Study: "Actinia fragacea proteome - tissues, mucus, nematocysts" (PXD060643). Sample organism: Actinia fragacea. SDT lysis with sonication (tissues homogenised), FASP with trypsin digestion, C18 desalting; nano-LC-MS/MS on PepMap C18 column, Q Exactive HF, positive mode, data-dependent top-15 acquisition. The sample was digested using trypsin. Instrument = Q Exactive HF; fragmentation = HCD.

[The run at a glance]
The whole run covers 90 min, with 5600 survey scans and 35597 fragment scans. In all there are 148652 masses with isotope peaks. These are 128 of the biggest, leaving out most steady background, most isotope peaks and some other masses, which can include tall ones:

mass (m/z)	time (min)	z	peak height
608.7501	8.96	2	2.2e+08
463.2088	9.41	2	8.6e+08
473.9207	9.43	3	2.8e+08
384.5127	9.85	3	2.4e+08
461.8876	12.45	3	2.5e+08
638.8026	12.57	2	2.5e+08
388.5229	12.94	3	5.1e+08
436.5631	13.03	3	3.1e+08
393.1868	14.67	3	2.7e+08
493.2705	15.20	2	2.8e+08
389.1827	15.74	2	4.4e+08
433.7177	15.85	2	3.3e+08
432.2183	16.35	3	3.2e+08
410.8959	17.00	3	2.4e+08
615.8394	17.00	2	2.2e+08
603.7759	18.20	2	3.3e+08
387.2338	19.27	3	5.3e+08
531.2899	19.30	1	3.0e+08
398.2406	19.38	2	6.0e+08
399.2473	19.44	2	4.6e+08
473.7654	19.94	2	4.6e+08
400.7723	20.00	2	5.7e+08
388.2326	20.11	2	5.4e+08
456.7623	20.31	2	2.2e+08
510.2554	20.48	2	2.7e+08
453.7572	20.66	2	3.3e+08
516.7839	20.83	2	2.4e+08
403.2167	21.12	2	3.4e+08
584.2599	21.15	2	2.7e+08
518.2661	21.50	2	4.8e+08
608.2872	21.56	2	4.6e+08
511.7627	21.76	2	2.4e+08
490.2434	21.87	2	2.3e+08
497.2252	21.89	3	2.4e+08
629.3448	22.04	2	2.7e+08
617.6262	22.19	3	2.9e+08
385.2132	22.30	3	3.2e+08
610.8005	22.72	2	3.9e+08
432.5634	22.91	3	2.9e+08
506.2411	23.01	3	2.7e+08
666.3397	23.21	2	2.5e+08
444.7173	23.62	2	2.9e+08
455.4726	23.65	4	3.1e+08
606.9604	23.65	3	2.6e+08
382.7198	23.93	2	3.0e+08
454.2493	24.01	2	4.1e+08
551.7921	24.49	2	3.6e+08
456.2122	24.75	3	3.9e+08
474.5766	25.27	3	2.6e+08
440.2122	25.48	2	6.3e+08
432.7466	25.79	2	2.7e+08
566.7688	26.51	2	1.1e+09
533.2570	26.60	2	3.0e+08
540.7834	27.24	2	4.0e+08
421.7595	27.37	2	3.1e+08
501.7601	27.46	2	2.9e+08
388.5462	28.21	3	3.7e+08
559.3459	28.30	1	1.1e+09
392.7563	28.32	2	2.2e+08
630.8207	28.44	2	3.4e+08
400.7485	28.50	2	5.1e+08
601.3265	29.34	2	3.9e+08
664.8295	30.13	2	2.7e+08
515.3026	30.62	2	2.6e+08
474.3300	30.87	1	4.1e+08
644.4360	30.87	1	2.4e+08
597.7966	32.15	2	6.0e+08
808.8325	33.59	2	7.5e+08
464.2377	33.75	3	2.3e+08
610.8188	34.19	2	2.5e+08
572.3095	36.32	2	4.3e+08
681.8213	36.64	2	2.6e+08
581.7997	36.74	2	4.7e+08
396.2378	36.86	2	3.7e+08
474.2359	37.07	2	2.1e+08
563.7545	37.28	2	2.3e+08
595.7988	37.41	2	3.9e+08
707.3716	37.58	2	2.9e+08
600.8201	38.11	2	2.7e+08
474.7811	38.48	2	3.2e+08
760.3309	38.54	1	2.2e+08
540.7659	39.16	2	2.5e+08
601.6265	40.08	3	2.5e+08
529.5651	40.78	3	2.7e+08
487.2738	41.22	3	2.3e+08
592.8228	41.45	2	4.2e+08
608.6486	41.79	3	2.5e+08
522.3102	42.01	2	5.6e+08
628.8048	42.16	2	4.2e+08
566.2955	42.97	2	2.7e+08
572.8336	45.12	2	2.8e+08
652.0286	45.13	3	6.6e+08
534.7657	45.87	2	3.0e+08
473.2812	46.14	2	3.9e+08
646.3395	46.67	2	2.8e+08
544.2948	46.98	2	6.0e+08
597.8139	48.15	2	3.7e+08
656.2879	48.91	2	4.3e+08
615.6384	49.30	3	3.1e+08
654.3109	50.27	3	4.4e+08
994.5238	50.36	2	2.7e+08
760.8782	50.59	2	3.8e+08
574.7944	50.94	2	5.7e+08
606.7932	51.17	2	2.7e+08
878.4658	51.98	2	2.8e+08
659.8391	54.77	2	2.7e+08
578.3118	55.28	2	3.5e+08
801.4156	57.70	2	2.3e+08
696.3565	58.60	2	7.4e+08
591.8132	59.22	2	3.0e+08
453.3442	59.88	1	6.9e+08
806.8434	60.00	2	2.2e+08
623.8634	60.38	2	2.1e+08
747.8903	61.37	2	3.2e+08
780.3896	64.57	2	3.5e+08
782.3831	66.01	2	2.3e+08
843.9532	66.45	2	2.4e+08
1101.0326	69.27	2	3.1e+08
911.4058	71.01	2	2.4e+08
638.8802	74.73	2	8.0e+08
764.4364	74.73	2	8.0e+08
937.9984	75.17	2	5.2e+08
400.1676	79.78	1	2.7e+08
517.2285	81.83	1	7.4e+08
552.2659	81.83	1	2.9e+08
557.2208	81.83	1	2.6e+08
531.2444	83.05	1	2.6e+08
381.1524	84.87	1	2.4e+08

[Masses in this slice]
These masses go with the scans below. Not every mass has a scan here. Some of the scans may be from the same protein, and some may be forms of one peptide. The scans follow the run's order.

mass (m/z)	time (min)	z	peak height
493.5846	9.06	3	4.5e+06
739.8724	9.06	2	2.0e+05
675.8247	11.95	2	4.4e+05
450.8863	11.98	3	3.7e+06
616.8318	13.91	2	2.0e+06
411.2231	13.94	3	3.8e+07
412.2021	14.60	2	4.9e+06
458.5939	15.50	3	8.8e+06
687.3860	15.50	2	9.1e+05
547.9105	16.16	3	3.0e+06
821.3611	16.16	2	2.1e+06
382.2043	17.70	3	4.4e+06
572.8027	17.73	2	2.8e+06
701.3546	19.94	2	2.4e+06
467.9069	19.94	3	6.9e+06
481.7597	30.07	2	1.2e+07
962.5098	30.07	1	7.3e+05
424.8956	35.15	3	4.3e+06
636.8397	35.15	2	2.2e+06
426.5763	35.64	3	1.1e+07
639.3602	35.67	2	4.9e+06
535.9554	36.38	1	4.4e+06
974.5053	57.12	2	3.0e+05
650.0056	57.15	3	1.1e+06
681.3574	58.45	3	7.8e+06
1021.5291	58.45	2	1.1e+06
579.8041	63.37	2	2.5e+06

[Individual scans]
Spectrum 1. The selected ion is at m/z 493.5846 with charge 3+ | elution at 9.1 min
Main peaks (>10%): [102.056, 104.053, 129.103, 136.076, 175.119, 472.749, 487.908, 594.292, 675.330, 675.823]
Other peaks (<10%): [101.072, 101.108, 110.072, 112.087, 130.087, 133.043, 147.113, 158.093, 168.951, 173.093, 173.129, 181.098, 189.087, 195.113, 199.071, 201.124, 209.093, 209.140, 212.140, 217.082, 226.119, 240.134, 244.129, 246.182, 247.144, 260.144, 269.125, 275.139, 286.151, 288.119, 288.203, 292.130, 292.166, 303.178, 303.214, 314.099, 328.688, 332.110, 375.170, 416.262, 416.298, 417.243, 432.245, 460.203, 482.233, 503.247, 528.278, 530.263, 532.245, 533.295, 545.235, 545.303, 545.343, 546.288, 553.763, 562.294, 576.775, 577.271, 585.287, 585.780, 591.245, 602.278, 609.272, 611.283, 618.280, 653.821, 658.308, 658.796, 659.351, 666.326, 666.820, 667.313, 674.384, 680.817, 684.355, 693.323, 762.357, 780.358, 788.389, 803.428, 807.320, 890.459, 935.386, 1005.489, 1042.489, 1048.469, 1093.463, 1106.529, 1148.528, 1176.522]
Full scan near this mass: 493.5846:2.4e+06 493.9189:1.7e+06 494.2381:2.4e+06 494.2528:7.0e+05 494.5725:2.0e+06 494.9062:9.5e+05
Best candidate: KYQDRENELQR (0.99)
Annotated peaks: 675.823 (y10(2+)); 594.292 (y9(2+)); 175.119 (y1); 487.908 (p-17(3+)); 472.749 (y7(2+)); 102.056 (immonium E); 136.076 (immonium Y); 585.780 (y9-17(2+)); 416.262 (y3); 530.263 (y8(2+)); 585.287 (y9-18(2+)); 667.313 (y10-17(2+)); 101.072 (immonium Q); 101.108 (a1); 659.351 (y5); 112.087 (immonium R-17); 666.820 (y10-18(2+)); 303.178 (y2); 1042.489 (y8-17); 286.151 (y2-17); 788.389 (y6); 275.139 (b2-17); 545.303 (y4); 158.093 (y1-17); 532.245 (b8(2+)); 292.130 (int YQ); 292.166 (b2); 528.278 (y4-17)

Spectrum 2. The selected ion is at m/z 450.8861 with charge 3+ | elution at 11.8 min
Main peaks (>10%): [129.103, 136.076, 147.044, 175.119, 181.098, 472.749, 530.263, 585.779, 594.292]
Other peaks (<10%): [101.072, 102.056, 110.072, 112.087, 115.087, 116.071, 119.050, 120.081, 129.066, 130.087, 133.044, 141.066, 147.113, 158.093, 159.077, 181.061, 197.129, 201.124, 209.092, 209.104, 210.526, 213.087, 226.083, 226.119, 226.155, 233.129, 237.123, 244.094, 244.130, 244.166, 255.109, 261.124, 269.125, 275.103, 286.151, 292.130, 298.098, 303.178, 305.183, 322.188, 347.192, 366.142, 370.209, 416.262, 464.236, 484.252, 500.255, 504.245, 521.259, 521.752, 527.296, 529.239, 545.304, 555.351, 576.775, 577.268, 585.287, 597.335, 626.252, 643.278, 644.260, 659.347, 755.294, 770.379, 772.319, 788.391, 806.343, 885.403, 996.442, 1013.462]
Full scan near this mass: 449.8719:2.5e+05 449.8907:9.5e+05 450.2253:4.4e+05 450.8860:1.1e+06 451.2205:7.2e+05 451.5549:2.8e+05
Against scan 1, the neutral mass is about 128.10 Da lighter. Recurring here: that scan's y2, y3, y4, y5, y6, y7(2+), y8(2+) and y9(2+).
Best candidate: YQDRENELQR (0.99)
Annotated peaks: 136.076 (immonium Y); 585.779 (y9-17(2+)); 594.292 (y9(2+)); 530.263 (y8(2+)); 472.749 (y7(2+)); 175.119 (y1); 416.262 (y3); 303.178 (y2); 585.287 (y9-18(2+)); 102.056 (immonium E); 521.752 (y8-17(2+)); 788.391 (y6); 286.151 (y2-17); 545.304 (y4); 101.072 (immonium Q); 659.347 (y5); 464.236 (y7-17(2+)); 158.093 (y1-17); 112.087 (immonium R-17); 275.103 (b2-17); 292.130 (b2); 521.259 (y8-18(2+)); 806.343 (b6); 527.296 (y4-18); 529.239 (int QDRE); 244.094 (int QD); 770.379 (y6-18)

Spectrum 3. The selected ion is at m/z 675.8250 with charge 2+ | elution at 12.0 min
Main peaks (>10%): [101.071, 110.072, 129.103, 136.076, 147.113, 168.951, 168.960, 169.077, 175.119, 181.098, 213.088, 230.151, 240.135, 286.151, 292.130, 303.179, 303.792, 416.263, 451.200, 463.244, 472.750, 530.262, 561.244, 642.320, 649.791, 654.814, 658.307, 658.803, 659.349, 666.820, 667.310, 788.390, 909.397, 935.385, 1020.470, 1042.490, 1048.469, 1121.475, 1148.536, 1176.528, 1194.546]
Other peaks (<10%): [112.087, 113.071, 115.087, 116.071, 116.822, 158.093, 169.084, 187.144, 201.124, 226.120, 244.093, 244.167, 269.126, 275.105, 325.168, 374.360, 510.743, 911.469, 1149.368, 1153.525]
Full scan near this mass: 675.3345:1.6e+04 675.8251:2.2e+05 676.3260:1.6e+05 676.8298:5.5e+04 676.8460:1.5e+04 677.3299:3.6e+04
Same neutral mass as scan 2, at another charge and at about the same time. Recurring here: scan 2's b2, y1, y2, y3, y5, y6, y7(2+) and y8(2+).
Best candidate: YQDRENELQR (0.99)
Annotated peaks: 175.119 (y1); 472.750 (y7(2+)); 136.076 (immonium Y); 667.310 (p-17(2+)); 935.385 (b7); 1176.528 (b9); 1042.490 (y8-17); 1048.469 (b8); 416.263 (y3); 1148.536 (a9); 292.130 (b2); 788.390 (y6); 286.151 (y2-17); 666.820 (p-18(2+)); 659.349 (y5); 530.262 (y8(2+)); 101.071 (immonium Q); 303.179 (y2); 1020.470 (a8); 642.320 (y5-17); 112.087 (immonium R-17); 158.093 (y1-17); 275.105 (b2-17); 244.093 (int QD)

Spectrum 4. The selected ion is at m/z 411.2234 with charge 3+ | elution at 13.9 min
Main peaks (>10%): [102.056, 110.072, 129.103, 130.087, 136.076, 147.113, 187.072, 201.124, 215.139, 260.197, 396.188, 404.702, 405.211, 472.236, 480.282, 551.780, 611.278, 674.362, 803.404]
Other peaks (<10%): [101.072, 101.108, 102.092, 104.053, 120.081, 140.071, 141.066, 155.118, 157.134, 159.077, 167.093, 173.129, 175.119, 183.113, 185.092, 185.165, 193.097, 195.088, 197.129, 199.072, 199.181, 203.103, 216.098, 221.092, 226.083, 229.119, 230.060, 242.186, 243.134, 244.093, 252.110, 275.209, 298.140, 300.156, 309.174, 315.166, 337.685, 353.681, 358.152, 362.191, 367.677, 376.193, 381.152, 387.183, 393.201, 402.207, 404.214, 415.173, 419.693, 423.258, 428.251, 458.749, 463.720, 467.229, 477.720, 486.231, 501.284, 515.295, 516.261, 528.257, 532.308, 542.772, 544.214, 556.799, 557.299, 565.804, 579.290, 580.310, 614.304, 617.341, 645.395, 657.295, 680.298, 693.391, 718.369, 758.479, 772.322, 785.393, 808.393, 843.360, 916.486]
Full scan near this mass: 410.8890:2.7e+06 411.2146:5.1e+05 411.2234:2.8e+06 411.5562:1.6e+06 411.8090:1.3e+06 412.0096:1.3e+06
Best candidate: TENELLKQEK (0.98)
Annotated peaks: 129.103 (y1-18); 147.113 (y1); 130.087 (y1-17); 102.056 (immonium E); 405.211 (p-18(3+)); 203.103 (a2); 532.308 (y4); 758.479 (y6); 645.395 (y5); 404.214 (y3); 101.108 (immonium K); 501.284 (y8(2+)); 387.183 (y3-17); 557.299 (y9-17(2+)); 556.799 (y9-18(2+)); 565.804 (y9(2+)); 101.072 (immonium Q)
Another precursor seems to contribute: KADLEGHGYLK (3+), giving 260.197 (y2); 315.166 (b3); 423.258 (y3); 428.251 (b4); 480.282 (y4); 617.341 (y5); 674.362 (y6); 803.404 (y7); 808.393 (b8); 916.486 (y8)

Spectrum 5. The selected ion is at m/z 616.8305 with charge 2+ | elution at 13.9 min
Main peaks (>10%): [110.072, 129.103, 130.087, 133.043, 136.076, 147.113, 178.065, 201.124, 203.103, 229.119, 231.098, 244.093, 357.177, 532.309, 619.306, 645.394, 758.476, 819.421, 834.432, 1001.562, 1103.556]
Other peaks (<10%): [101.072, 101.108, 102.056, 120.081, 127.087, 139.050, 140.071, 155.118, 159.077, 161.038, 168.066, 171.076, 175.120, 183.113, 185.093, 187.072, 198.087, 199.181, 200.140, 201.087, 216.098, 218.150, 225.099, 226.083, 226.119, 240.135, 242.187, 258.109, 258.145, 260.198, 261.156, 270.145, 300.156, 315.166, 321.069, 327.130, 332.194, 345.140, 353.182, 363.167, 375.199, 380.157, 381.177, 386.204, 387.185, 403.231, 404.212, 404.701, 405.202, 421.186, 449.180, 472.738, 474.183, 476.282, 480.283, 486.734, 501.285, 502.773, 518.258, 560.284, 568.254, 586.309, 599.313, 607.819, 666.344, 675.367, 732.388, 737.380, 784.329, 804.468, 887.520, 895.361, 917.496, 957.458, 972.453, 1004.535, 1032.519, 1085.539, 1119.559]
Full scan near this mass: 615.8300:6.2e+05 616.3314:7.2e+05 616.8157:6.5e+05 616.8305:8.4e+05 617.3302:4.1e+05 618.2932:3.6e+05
Best candidate: TENELLKQEK isolated at M+1 (0.99)
Annotated peaks: 129.103 (y1-18); 203.103 (a2); 147.113 (y1); 231.098 (b2); 130.087 (y1-17); 645.394 (y5); 532.309 (y4); 1001.562 (y8); 357.177 (int NEL); 758.476 (y6); 386.204 (y3-18); 101.072 (immonium Q); 102.056 (immonium E); 387.185 (y3-17); 404.212 (y3); 101.108 (immonium K); 258.145 (y2-18); 474.183 (b4); 607.819 (p-17(2+)); 345.140 (b3); 501.285 (y8(2+)); 887.520 (y7); 1085.539 (b9); 327.130 (b3-18)

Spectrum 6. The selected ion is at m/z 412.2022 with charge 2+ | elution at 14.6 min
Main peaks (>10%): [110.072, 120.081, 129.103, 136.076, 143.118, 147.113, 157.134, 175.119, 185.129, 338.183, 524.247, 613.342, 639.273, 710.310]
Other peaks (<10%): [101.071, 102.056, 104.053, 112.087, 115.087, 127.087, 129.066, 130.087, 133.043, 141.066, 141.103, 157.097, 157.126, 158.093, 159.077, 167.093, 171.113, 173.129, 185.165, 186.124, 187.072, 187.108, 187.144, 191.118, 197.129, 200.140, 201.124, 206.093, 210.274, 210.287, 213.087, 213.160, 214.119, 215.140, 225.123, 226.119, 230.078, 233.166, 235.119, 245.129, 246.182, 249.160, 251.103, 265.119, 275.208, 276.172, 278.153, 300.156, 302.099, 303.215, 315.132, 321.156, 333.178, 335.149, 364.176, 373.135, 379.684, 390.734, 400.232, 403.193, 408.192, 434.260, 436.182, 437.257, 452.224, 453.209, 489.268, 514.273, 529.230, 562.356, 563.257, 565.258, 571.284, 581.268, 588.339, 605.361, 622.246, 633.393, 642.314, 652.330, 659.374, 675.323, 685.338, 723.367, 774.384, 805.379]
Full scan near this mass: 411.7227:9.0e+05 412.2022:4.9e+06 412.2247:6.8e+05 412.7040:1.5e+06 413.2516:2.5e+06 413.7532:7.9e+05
Best candidate: LADADYR (0.99)
Annotated peaks: 338.183 (y2); 639.273 (y5); 157.134 (a2); 710.310 (y6); 136.076 (immonium Y); 185.129 (b2); 524.247 (y4); 175.119 (y1); 321.156 (y2-17); 453.209 (y3); 302.099 (int DAD); 187.072 (int AD); 158.093 (y1-17); 300.156 (b3); 159.077 (int AD-28); 112.087 (immonium R-17); 373.135 (int ADAD); 436.182 (y3-17); 622.246 (y5-17); 403.193 (p-18(2+))

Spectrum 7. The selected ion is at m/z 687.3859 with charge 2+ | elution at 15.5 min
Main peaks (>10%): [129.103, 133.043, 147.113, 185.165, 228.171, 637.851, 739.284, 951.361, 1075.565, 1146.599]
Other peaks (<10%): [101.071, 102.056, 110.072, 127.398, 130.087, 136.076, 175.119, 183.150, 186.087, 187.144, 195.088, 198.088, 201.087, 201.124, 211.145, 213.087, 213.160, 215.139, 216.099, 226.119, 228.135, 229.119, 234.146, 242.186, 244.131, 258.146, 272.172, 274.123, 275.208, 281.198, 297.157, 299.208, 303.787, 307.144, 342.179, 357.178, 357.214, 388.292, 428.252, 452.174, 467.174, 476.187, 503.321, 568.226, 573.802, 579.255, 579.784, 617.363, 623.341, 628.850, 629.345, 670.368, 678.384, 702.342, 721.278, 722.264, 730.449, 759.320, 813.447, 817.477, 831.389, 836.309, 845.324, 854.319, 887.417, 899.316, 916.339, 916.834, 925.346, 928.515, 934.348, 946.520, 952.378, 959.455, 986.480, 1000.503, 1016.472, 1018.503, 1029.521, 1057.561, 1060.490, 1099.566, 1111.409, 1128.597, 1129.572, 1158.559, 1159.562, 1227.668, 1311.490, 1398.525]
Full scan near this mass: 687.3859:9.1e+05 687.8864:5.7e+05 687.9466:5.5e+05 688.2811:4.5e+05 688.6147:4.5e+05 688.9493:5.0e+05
Best candidate: VKAEESLNDLKK (0.99)
Annotated peaks: 129.103 (y1-18); 1146.599 (y10); 637.851 (y11(2+)); 228.171 (b2); 1075.565 (y9); 147.113 (y1); 946.520 (y8); 388.292 (y3); 817.477 (y7); 986.480 (b9); 275.208 (y2); 130.087 (y1-17); 1099.566 (b10); 573.802 (y10(2+)); 1129.572 (y10-17); 617.363 (y5); 299.208 (b3); 1128.597 (y10-18); 678.384 (p-18(2+)); 629.345 (y11-17(2+)); 211.145 (b2-17); 503.321 (y4); 928.515 (y8-18); 730.449 (y6); 281.198 (b3-18); 357.214 (y6-17(2+)); 628.850 (y11-18(2+)); 428.252 (b4); 1227.668 (b11); 102.056 (immonium E); 1057.561 (y9-18)

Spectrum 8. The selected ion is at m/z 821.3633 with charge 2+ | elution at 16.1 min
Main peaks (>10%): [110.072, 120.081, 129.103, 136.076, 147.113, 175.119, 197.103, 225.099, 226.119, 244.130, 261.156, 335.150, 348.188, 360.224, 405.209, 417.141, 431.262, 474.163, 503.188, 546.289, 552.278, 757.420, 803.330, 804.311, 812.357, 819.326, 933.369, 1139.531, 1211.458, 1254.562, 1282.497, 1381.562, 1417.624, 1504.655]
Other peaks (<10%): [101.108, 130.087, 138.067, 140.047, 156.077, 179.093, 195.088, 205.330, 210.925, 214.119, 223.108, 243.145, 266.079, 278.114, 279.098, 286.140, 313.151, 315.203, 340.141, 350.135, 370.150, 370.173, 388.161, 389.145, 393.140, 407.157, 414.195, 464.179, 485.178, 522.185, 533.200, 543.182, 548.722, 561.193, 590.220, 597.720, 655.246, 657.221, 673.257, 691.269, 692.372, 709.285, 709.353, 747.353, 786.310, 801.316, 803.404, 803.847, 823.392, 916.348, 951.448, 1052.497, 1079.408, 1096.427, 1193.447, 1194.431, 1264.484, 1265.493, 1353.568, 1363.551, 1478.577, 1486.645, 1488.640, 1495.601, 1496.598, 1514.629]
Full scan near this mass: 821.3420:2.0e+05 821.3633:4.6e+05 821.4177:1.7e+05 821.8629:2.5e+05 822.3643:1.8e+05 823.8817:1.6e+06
Best candidate: HSYDSTQNYDAVNK (0.99)
Annotated peaks: 110.072 (immonium H); 261.156 (y2); 225.099 (b2); 129.103 (y1-18); 812.357 (p-18(2+)); 1504.655 (y13); 1417.624 (y12); 431.262 (y4); 1282.497 (b11); 244.130 (y2-17); 147.113 (y1); 503.188 (b4); 1381.562 (b12); 1211.458 (b10); 933.369 (b8); 1139.531 (y10); 360.224 (y3); 136.076 (immonium Y); 819.326 (b7); 546.289 (y5); 1254.562 (y11); 197.103 (a2); 801.316 (b7-18); 1265.493 (b11-18 13C); 130.087 (y1-17); 823.392 (y7); 388.161 (b3); 243.145 (y2-18); 691.269 (b6); 1496.598 (b13 13C); 1264.484 (b11-18); 1363.551 (b12-18); 1193.447 (b10-18); 709.353 (y6); 673.257 (b6-18); 1052.497 (y9); 590.220 (b5); 393.140 (int NYD); 1096.427 (b9); 485.178 (b4-18); 1495.601 (b13); 916.348 (b8-17); 1194.431 (b10-17); 1353.568 (a12); 279.098 (int YD); 370.150 (b3-18); 951.448 (y8); 1478.577 (b13-17); 350.135 (int YDA); 1486.645 (y13-18); 286.140 (int DAV); 214.119 (int VN); 278.114 (int NY); 548.722 (b9(2+)); 101.108 (immonium K); 597.720 (b10-17(2+)); 1079.408 (b9-17); 464.179 (int NYDA)

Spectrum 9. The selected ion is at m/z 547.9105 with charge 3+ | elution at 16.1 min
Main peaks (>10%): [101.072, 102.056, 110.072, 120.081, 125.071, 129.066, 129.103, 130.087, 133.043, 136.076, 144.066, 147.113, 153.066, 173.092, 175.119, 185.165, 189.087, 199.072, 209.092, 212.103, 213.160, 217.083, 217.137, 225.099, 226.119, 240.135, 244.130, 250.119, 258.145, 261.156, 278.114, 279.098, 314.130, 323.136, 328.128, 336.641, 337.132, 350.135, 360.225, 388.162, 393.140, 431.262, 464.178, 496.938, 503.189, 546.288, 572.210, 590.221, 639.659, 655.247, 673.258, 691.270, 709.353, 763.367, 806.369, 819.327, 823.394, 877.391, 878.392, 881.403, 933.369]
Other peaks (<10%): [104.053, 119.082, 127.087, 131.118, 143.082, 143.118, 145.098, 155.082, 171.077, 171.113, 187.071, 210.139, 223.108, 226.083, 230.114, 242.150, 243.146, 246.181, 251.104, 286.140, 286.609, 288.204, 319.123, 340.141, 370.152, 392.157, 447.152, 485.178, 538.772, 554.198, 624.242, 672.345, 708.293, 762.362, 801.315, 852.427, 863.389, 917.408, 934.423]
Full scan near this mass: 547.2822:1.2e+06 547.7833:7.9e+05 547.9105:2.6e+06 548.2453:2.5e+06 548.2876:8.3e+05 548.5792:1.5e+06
Same neutral mass as scan 8, in a different charge state and at about the same time. Recurring here: scan 8's b8, y1, y2, y3, y4, y5, y6 and y7.
Best candidate: HSYDSTQNYDAVNK (0.99)
Annotated peaks: 129.103 (y1-18); 136.076 (immonium Y); 261.156 (y2); 110.072 (immonium H); 503.189 (b4); 546.288 (y5); 225.099 (b2); 101.072 (immonium Q); 572.210 (b5-18); 147.113 (y1); 431.262 (y4); 823.394 (y7); 590.221 (b5); 709.353 (y6); 388.162 (b3); 360.225 (y3); 673.258 (b6-18); 130.087 (y1-17); 244.130 (y2-17); 189.087 (int ST); 464.178 (int NYDA); 278.114 (int NY); 279.098 (int YD); 350.135 (int YDA); 933.369 (b8); 819.327 (b7); 806.369 (y7-17); 250.119 (int NY-28); 393.140 (int NYD); 337.132 (b6-18(2+)); 691.270 (b6); 212.103 (int TQ-18); 485.178 (b4-18); 934.423 (y8-17); 243.146 (y2-18); 286.140 (int DAV); 286.609 (b5-18(2+)); 801.315 (b7-18); 171.077 (int ST-18); 223.108 (int SY-28); 187.071 (int DA); 370.152 (b3-18); 251.104 (int SY); 230.114 (int TQ); 171.113 (int AV); 143.118 (int AV-28)

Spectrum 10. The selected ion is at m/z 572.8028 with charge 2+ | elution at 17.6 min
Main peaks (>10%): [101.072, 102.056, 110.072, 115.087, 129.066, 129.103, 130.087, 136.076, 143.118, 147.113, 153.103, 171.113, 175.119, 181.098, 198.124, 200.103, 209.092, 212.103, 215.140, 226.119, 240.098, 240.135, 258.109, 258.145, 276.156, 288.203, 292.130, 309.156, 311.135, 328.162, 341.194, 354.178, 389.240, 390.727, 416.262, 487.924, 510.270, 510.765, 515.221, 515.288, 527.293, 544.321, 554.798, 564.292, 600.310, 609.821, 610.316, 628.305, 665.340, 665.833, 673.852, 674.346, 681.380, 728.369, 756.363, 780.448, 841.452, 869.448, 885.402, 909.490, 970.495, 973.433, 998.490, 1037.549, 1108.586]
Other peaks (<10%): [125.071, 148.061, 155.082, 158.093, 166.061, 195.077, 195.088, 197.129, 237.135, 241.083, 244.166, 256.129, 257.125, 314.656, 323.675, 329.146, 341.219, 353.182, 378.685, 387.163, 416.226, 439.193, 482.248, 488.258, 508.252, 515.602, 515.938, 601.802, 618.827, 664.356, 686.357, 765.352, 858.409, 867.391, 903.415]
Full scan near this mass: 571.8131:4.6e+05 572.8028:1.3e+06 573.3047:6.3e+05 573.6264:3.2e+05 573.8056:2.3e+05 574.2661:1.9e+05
Best candidate: DRDQLQLEK (0.99)
Annotated peaks: 129.103 (y1-18); 756.363 (b6); 147.113 (y1); 101.072 (immonium Q); 998.490 (b8); 102.056 (immonium E); 130.087 (y1-17); 258.145 (y2-18); 841.452 (a7); 869.448 (b7); 628.305 (b5); 515.221 (b4); 276.156 (y2); 515.288 (y8(2+)); 970.495 (a8); 389.240 (y3); 728.369 (a6); 600.310 (a5); 564.292 (p-17(2+)); 387.163 (b3); 378.685 (b6(2+)); 314.656 (b5(2+))

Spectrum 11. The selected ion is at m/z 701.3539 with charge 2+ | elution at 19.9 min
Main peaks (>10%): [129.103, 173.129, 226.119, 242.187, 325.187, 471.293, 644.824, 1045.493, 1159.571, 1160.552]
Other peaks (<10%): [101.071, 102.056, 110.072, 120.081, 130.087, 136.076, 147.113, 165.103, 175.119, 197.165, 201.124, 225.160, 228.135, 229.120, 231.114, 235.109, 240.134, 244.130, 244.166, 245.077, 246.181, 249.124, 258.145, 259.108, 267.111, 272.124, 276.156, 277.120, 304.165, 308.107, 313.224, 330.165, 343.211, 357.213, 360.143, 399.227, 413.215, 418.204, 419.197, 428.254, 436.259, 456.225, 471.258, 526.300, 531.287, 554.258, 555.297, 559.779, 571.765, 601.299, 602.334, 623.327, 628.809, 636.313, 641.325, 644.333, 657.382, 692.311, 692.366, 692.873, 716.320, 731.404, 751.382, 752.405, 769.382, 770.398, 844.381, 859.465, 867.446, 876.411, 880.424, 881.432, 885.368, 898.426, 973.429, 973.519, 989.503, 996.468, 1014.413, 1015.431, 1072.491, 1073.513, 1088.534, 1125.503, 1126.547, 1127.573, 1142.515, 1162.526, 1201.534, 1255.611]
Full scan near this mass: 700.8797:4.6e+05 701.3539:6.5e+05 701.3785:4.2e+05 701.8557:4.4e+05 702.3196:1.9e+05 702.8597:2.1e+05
Best candidate: LKDFEQDLHEK (0.99)
Annotated peaks: 129.103 (y1-18); 242.187 (b2); 1045.493 (y8); 413.215 (y3); 526.300 (y4); 357.213 (b3); 147.113 (y1); 276.156 (y2); 120.081 (immonium F); 898.426 (y7); 110.072 (immonium H); 258.145 (y2-18); 769.382 (y6); 1142.515 (y9-18); 102.056 (immonium E); 130.087 (y1-17); 876.411 (b7); 225.160 (b2-17); 1126.547 (b9); 641.325 (y5); 101.071 (immonium Q); 880.424 (y7-18); 989.503 (b8); 571.765 (y9-18(2+))
Another precursor seems to contribute: TVEVEQDEEPAR (2+), giving 175.119 (y1); 201.124 (b2); 330.165 (b3); 343.211 (y3); 601.299 (y5); 716.320 (y6); 844.381 (y7); 973.429 (y8); 1072.491 (y9); 1201.534 (y10)

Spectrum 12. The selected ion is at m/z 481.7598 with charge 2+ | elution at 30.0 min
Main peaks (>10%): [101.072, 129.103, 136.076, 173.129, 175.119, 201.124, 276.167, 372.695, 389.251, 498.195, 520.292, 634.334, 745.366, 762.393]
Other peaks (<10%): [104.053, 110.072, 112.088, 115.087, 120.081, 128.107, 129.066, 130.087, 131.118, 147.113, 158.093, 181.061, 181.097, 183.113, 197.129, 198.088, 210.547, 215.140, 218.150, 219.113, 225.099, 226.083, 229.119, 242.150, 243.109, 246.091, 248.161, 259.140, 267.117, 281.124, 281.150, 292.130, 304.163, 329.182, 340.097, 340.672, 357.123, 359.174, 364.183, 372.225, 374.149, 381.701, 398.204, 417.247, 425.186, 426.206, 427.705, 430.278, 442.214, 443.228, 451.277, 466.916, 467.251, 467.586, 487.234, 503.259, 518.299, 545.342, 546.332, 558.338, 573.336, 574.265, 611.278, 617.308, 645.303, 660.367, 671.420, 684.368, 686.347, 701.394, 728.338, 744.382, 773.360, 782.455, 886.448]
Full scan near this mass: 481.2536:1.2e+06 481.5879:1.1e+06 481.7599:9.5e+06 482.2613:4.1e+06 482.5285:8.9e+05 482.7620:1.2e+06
Best candidate: SLQNMITR (0.99)
Annotated peaks: 173.129 (a2); 762.393 (y6); 634.334 (y5); 745.366 (y6-17); 276.167 (y2); 101.072 (immonium Q); 372.695 (y6-18(2+)); 201.124 (b2); 389.251 (y3); 175.119 (y1); 520.292 (y4); 744.382 (y6-18); 243.109 (int QN); 259.140 (y2-17); 617.308 (y5-17); 242.150 (int LQ); 104.053 (immonium M); 374.149 (int QNM); 329.182 (b3); 246.091 (int NM); 359.174 (int NMI); 183.113 (b2-18); 372.225 (y3-17); 158.093 (y1-17); 215.140 (int IT); 112.088 (immonium R-17); 443.228 (b4); 381.701 (y6(2+)); 197.129 (int IT-18); 574.265 (b5); 487.234 (int LQNM)

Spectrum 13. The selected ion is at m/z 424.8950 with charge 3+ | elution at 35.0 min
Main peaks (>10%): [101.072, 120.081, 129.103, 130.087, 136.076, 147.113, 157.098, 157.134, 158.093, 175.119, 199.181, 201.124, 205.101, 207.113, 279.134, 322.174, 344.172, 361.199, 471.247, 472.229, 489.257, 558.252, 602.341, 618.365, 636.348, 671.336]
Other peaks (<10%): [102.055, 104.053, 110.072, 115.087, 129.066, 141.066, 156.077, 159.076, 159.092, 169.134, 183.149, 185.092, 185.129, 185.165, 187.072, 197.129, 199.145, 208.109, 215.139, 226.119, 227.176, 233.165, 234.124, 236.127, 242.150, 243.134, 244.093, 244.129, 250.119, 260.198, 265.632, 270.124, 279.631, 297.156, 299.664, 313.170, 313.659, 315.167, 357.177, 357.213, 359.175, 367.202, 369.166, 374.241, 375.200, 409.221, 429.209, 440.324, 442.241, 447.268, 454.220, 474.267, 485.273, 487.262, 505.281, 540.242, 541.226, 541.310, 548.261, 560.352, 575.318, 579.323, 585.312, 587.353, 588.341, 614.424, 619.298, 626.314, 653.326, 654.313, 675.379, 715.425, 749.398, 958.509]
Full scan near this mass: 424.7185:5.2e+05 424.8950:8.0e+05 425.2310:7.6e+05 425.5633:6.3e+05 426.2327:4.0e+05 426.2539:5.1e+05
Best candidate: ADKNELLQWR (0.99)
Annotated peaks: 489.257 (y3); 602.341 (y4); 175.119 (y1); 361.199 (y2); 558.252 (b5); 671.336 (b6); 472.229 (y3-17); 158.093 (y1-17); 344.172 (y2-17); 101.072 (immonium Q); 199.181 (int LL-28); 471.247 (y7-17(2+)); 429.209 (b4); 102.055 (immonium E); 541.310 (int LLQW); 244.129 (int DK); 244.093 (int NE); 159.092 (immonium W); 541.226 (b5-17); 958.509 (y7); 654.313 (b6-17); 585.312 (y4-17); 242.150 (int LQ); 357.177 (int NEL); 315.167 (b3); 715.425 (y5); 215.139 (int EL-28); 159.076 (a2); 653.326 (b6-18); 227.176 (int LL); 297.156 (b3-18); 540.242 (b5-18); 485.273 (int KNEL); 187.072 (b2); 279.631 (b5(2+)); 243.134 (int EL)

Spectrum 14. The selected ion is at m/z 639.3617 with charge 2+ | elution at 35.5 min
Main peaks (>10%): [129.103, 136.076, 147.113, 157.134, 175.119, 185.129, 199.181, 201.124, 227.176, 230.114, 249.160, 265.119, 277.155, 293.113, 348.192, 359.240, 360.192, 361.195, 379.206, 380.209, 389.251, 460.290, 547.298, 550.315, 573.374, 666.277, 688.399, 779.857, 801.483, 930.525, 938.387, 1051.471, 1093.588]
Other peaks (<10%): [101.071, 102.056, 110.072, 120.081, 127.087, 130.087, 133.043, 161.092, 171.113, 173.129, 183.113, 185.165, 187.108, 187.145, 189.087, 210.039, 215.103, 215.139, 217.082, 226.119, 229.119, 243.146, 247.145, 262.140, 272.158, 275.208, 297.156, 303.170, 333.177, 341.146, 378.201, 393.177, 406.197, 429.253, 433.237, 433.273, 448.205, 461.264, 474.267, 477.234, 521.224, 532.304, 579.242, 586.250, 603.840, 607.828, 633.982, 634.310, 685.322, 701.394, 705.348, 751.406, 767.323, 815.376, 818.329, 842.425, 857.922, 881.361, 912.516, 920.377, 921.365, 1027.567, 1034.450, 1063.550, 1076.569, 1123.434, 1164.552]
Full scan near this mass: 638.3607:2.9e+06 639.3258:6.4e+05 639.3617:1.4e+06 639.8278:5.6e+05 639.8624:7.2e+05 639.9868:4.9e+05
Best candidate: ALYELDLANKK (0.99)
Annotated peaks: 136.076 (immonium Y); 157.134 (a2); 801.483 (y7); 1093.588 (y9); 185.129 (b2); 930.525 (y8); 129.103 (y1-18); 688.399 (y6); 547.298 (y9(2+)); 573.374 (y5); 147.113 (y1); 348.192 (b3); 460.290 (y4); 389.251 (y3); 275.208 (y2); 477.234 (b4); 130.087 (y1-17); 912.516 (y8-18); 406.197 (int LYE); 102.056 (immonium E); 521.224 (int YELD); 705.348 (b6); 1076.569 (y9-17); 603.840 (y10(2+))

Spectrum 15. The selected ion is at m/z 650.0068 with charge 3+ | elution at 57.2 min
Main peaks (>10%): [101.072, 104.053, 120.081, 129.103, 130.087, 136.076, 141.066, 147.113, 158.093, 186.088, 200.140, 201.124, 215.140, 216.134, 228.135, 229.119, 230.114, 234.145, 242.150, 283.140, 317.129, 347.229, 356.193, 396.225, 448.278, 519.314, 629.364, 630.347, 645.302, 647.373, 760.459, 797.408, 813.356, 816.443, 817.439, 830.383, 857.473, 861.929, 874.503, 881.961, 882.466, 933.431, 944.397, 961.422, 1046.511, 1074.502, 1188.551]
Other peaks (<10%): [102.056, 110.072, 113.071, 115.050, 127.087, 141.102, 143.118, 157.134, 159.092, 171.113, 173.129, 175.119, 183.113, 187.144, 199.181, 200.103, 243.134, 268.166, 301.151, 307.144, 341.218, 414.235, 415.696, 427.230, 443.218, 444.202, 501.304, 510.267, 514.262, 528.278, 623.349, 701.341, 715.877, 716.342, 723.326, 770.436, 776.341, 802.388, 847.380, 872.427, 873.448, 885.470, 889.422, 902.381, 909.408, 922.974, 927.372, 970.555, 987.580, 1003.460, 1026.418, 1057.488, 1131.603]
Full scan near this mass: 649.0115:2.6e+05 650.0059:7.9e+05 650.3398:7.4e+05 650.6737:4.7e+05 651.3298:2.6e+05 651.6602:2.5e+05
Best candidate: NAMLRDEMINLQATISK (0.99)
Annotated peaks: 961.422 (b8); 158.093 (a2); 830.383 (b7); 201.124 (int IS); 519.314 (y5); 647.373 (y6); 874.503 (y8); 234.145 (y2); 104.053 (immonium M); 186.088 (b2); 129.103 (y1-18); 760.459 (y7); 1188.551 (b10); 882.466 (y15(2+) 13C); 228.135 (int IN); 630.347 (y6-17); 448.278 (y4); 1074.502 (b9); 147.113 (y1); 200.140 (int IN-28); 347.229 (y3); 881.961 (y15(2+)); 317.129 (b3); 944.397 (b8-17); 101.072 (immonium Q); 857.473 (y8-17); 130.087 (y1-17); 813.356 (b7-17); 1046.511 (a9); 629.364 (y6-18); 242.150 (int LQ); 933.431 (a8); 816.443 (y14(2+)); 283.140 (int QAT-18); 215.140 (int TI); 356.193 (int NLQ); 216.134 (y2-18); 873.448 (y15-17(2+)); 102.056 (immonium E); 802.388 (a7); 415.696 (b7(2+)); 183.113 (int IS-18); 701.341 (b6); 987.580 (y9); 501.304 (y5-18); 301.151 (int QAT); 427.230 (int NLQA); 1057.488 (b9-17); 414.235 (int LQAT); 200.103 (int QA); 970.555 (y9-17); 173.129 (int IS-28); 187.144 (int TI-28); 514.262 (int LRDE); 341.218 (int INL)

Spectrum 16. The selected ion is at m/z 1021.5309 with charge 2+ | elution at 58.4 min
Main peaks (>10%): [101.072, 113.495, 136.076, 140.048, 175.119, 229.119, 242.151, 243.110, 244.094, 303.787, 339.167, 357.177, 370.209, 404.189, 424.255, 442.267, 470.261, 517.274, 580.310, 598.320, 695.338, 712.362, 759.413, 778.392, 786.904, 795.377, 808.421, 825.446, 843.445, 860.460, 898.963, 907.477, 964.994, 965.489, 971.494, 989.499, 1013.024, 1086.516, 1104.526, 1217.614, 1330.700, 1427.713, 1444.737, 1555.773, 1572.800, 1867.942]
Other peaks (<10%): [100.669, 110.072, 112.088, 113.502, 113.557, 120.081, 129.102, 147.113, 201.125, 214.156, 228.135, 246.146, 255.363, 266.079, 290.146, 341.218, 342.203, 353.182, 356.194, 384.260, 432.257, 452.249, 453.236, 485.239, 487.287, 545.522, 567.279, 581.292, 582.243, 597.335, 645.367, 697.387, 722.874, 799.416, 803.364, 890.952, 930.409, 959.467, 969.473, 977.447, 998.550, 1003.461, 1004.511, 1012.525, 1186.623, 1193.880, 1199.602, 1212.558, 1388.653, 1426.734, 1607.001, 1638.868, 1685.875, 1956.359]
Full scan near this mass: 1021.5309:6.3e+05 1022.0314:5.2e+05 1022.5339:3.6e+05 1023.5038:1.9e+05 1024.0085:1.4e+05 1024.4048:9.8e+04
Best candidate: LDQLQNLLDETNKLNDR (0.99)
Annotated peaks: 357.177 (b3); 1104.526 (y9); 1217.614 (y10); 1444.737 (y12); 175.119 (y1); 989.499 (y8); 1330.700 (y11); 404.189 (y3); 1013.024 (p-17(2+)); 517.274 (y4); 1572.800 (y13); 101.072 (immonium Q); 907.477 (y15(2+)); 1555.773 (y13-17); 470.261 (b4); 898.963 (y15-17(2+)); 860.460 (y7); 244.094 (int DQ); 843.445 (y14(2+)); 825.446 (b7); 778.392 (y13-17(2+)); 1427.713 (y12-17); 808.421 (b7-17); 598.320 (b5); 229.119 (b2); 580.310 (b5-18); 339.167 (b3-18); 712.362 (b6); 965.489 (y16(2+) 13C); 695.338 (b6-17); 242.151 (int QL); 442.267 (a4); 243.110 (int QN); 786.904 (y13(2+)); 370.209 (int QLQ); 1086.516 (y9-18); 971.494 (y8-18); 1867.942 (b16); 759.413 (y6); 964.994 (y16(2+)); 485.239 (int DQLQ); 645.367 (y5); 1685.875 (y14); 356.194 (int LQN); 1199.602 (y10-18); 342.203 (int LLD); 722.874 (y12(2+)); 1012.525 (p-18(2+)); 1426.734 (y12-18); 290.146 (y2); 201.125 (a2); 1638.868 (b14); 453.236 (b4-17); 452.249 (b4-18); 214.156 (int QL-28); 341.218 (int NLL); 112.088 (immonium R-17); 581.292 (b5-17); 228.135 (int NL)

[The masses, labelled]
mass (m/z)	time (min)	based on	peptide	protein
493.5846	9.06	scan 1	KYQDRENELQR	Major antigen-like (A0A6P8IMP2)
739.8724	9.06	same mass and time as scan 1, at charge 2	KYQDRENELQR	Major antigen-like (A0A6P8IMP2)
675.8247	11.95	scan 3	YQDRENELQR	Major antigen-like (A0A6P8IMP2)
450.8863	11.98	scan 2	YQDRENELQR	Major antigen-like (A0A6P8IMP2)
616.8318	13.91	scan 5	TENELLKQEK isolated at M+1	Major antigen-like (A0A6P8IMP2)
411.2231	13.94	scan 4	TENELLKQEK	Major antigen-like (A0A6P8IMP2)
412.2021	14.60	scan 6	LADADYR	Major antigen-like (A0A6P8IMP2)
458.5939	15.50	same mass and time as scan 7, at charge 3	VKAEESLNDLKK	Major antigen-like (A0A6P8IMP2)
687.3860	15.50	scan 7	VKAEESLNDLKK	Major antigen-like (A0A6P8IMP2)
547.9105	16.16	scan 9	HSYDSTQNYDAVNK	Major antigen-like (A0A6P8IMP2)
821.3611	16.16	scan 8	HSYDSTQNYDAVNK	Major antigen-like (A0A6P8IMP2)
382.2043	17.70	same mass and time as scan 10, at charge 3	DRDQLQLEK	Major antigen-like (A0A6P8IMP2)
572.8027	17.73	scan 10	DRDQLQLEK	Major antigen-like (A0A6P8IMP2)
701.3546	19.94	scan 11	LKDFEQDLHEK	Major antigen-like (A0A6P8IMP2)
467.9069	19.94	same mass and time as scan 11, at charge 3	LKDFEQDLHEK	Major antigen-like (A0A6P8IMP2)
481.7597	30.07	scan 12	SLQNMITR	Major antigen-like (A0A6P8IMP2)
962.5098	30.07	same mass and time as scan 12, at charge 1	SLQNMITR	Major antigen-like (A0A6P8IMP2)
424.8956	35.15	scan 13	ADKNELLQWR	Major antigen-like (A0A6P8IMP2)
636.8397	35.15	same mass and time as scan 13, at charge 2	ADKNELLQWR	Major antigen-like (A0A6P8IMP2)
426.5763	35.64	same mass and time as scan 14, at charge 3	ALYELDLANKK	Major antigen-like (A0A6P8IMP2)
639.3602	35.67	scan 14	ALYELDLANKK	Major antigen-like (A0A6P8IMP2)
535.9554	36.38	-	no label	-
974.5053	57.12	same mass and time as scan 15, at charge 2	NAMLRDEMINLQATISK	Major antigen-like (A0A6P8IMP2)
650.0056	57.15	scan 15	NAMLRDEMINLQATISK	Major antigen-like (A0A6P8IMP2)
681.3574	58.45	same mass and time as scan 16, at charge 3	LDQLQNLLDETNKLNDR	Major antigen-like (A0A6P8IMP2)
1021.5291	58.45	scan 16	LDQLQNLLDETNKLNDR	Major antigen-like (A0A6P8IMP2)
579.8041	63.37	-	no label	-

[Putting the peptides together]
- Scans 1, 2, 3, 4, 5, 6, 7, 8, 9, 10, 11, 12, 13, 14, 15 and 16: 13 peptides of Major antigen-like (LOC116302483, A0A6P8IMP2, Actinia tenebrosa). These scans cover residues 2136-2145, 2157-2164, 2259-2275, 2286-2299, 2423-2431, 2438-2448, 2453-2464, 2483-2493, 2499-2508, 2559-2569, 2578-2584 and 2606-2622 of its 3012 residues.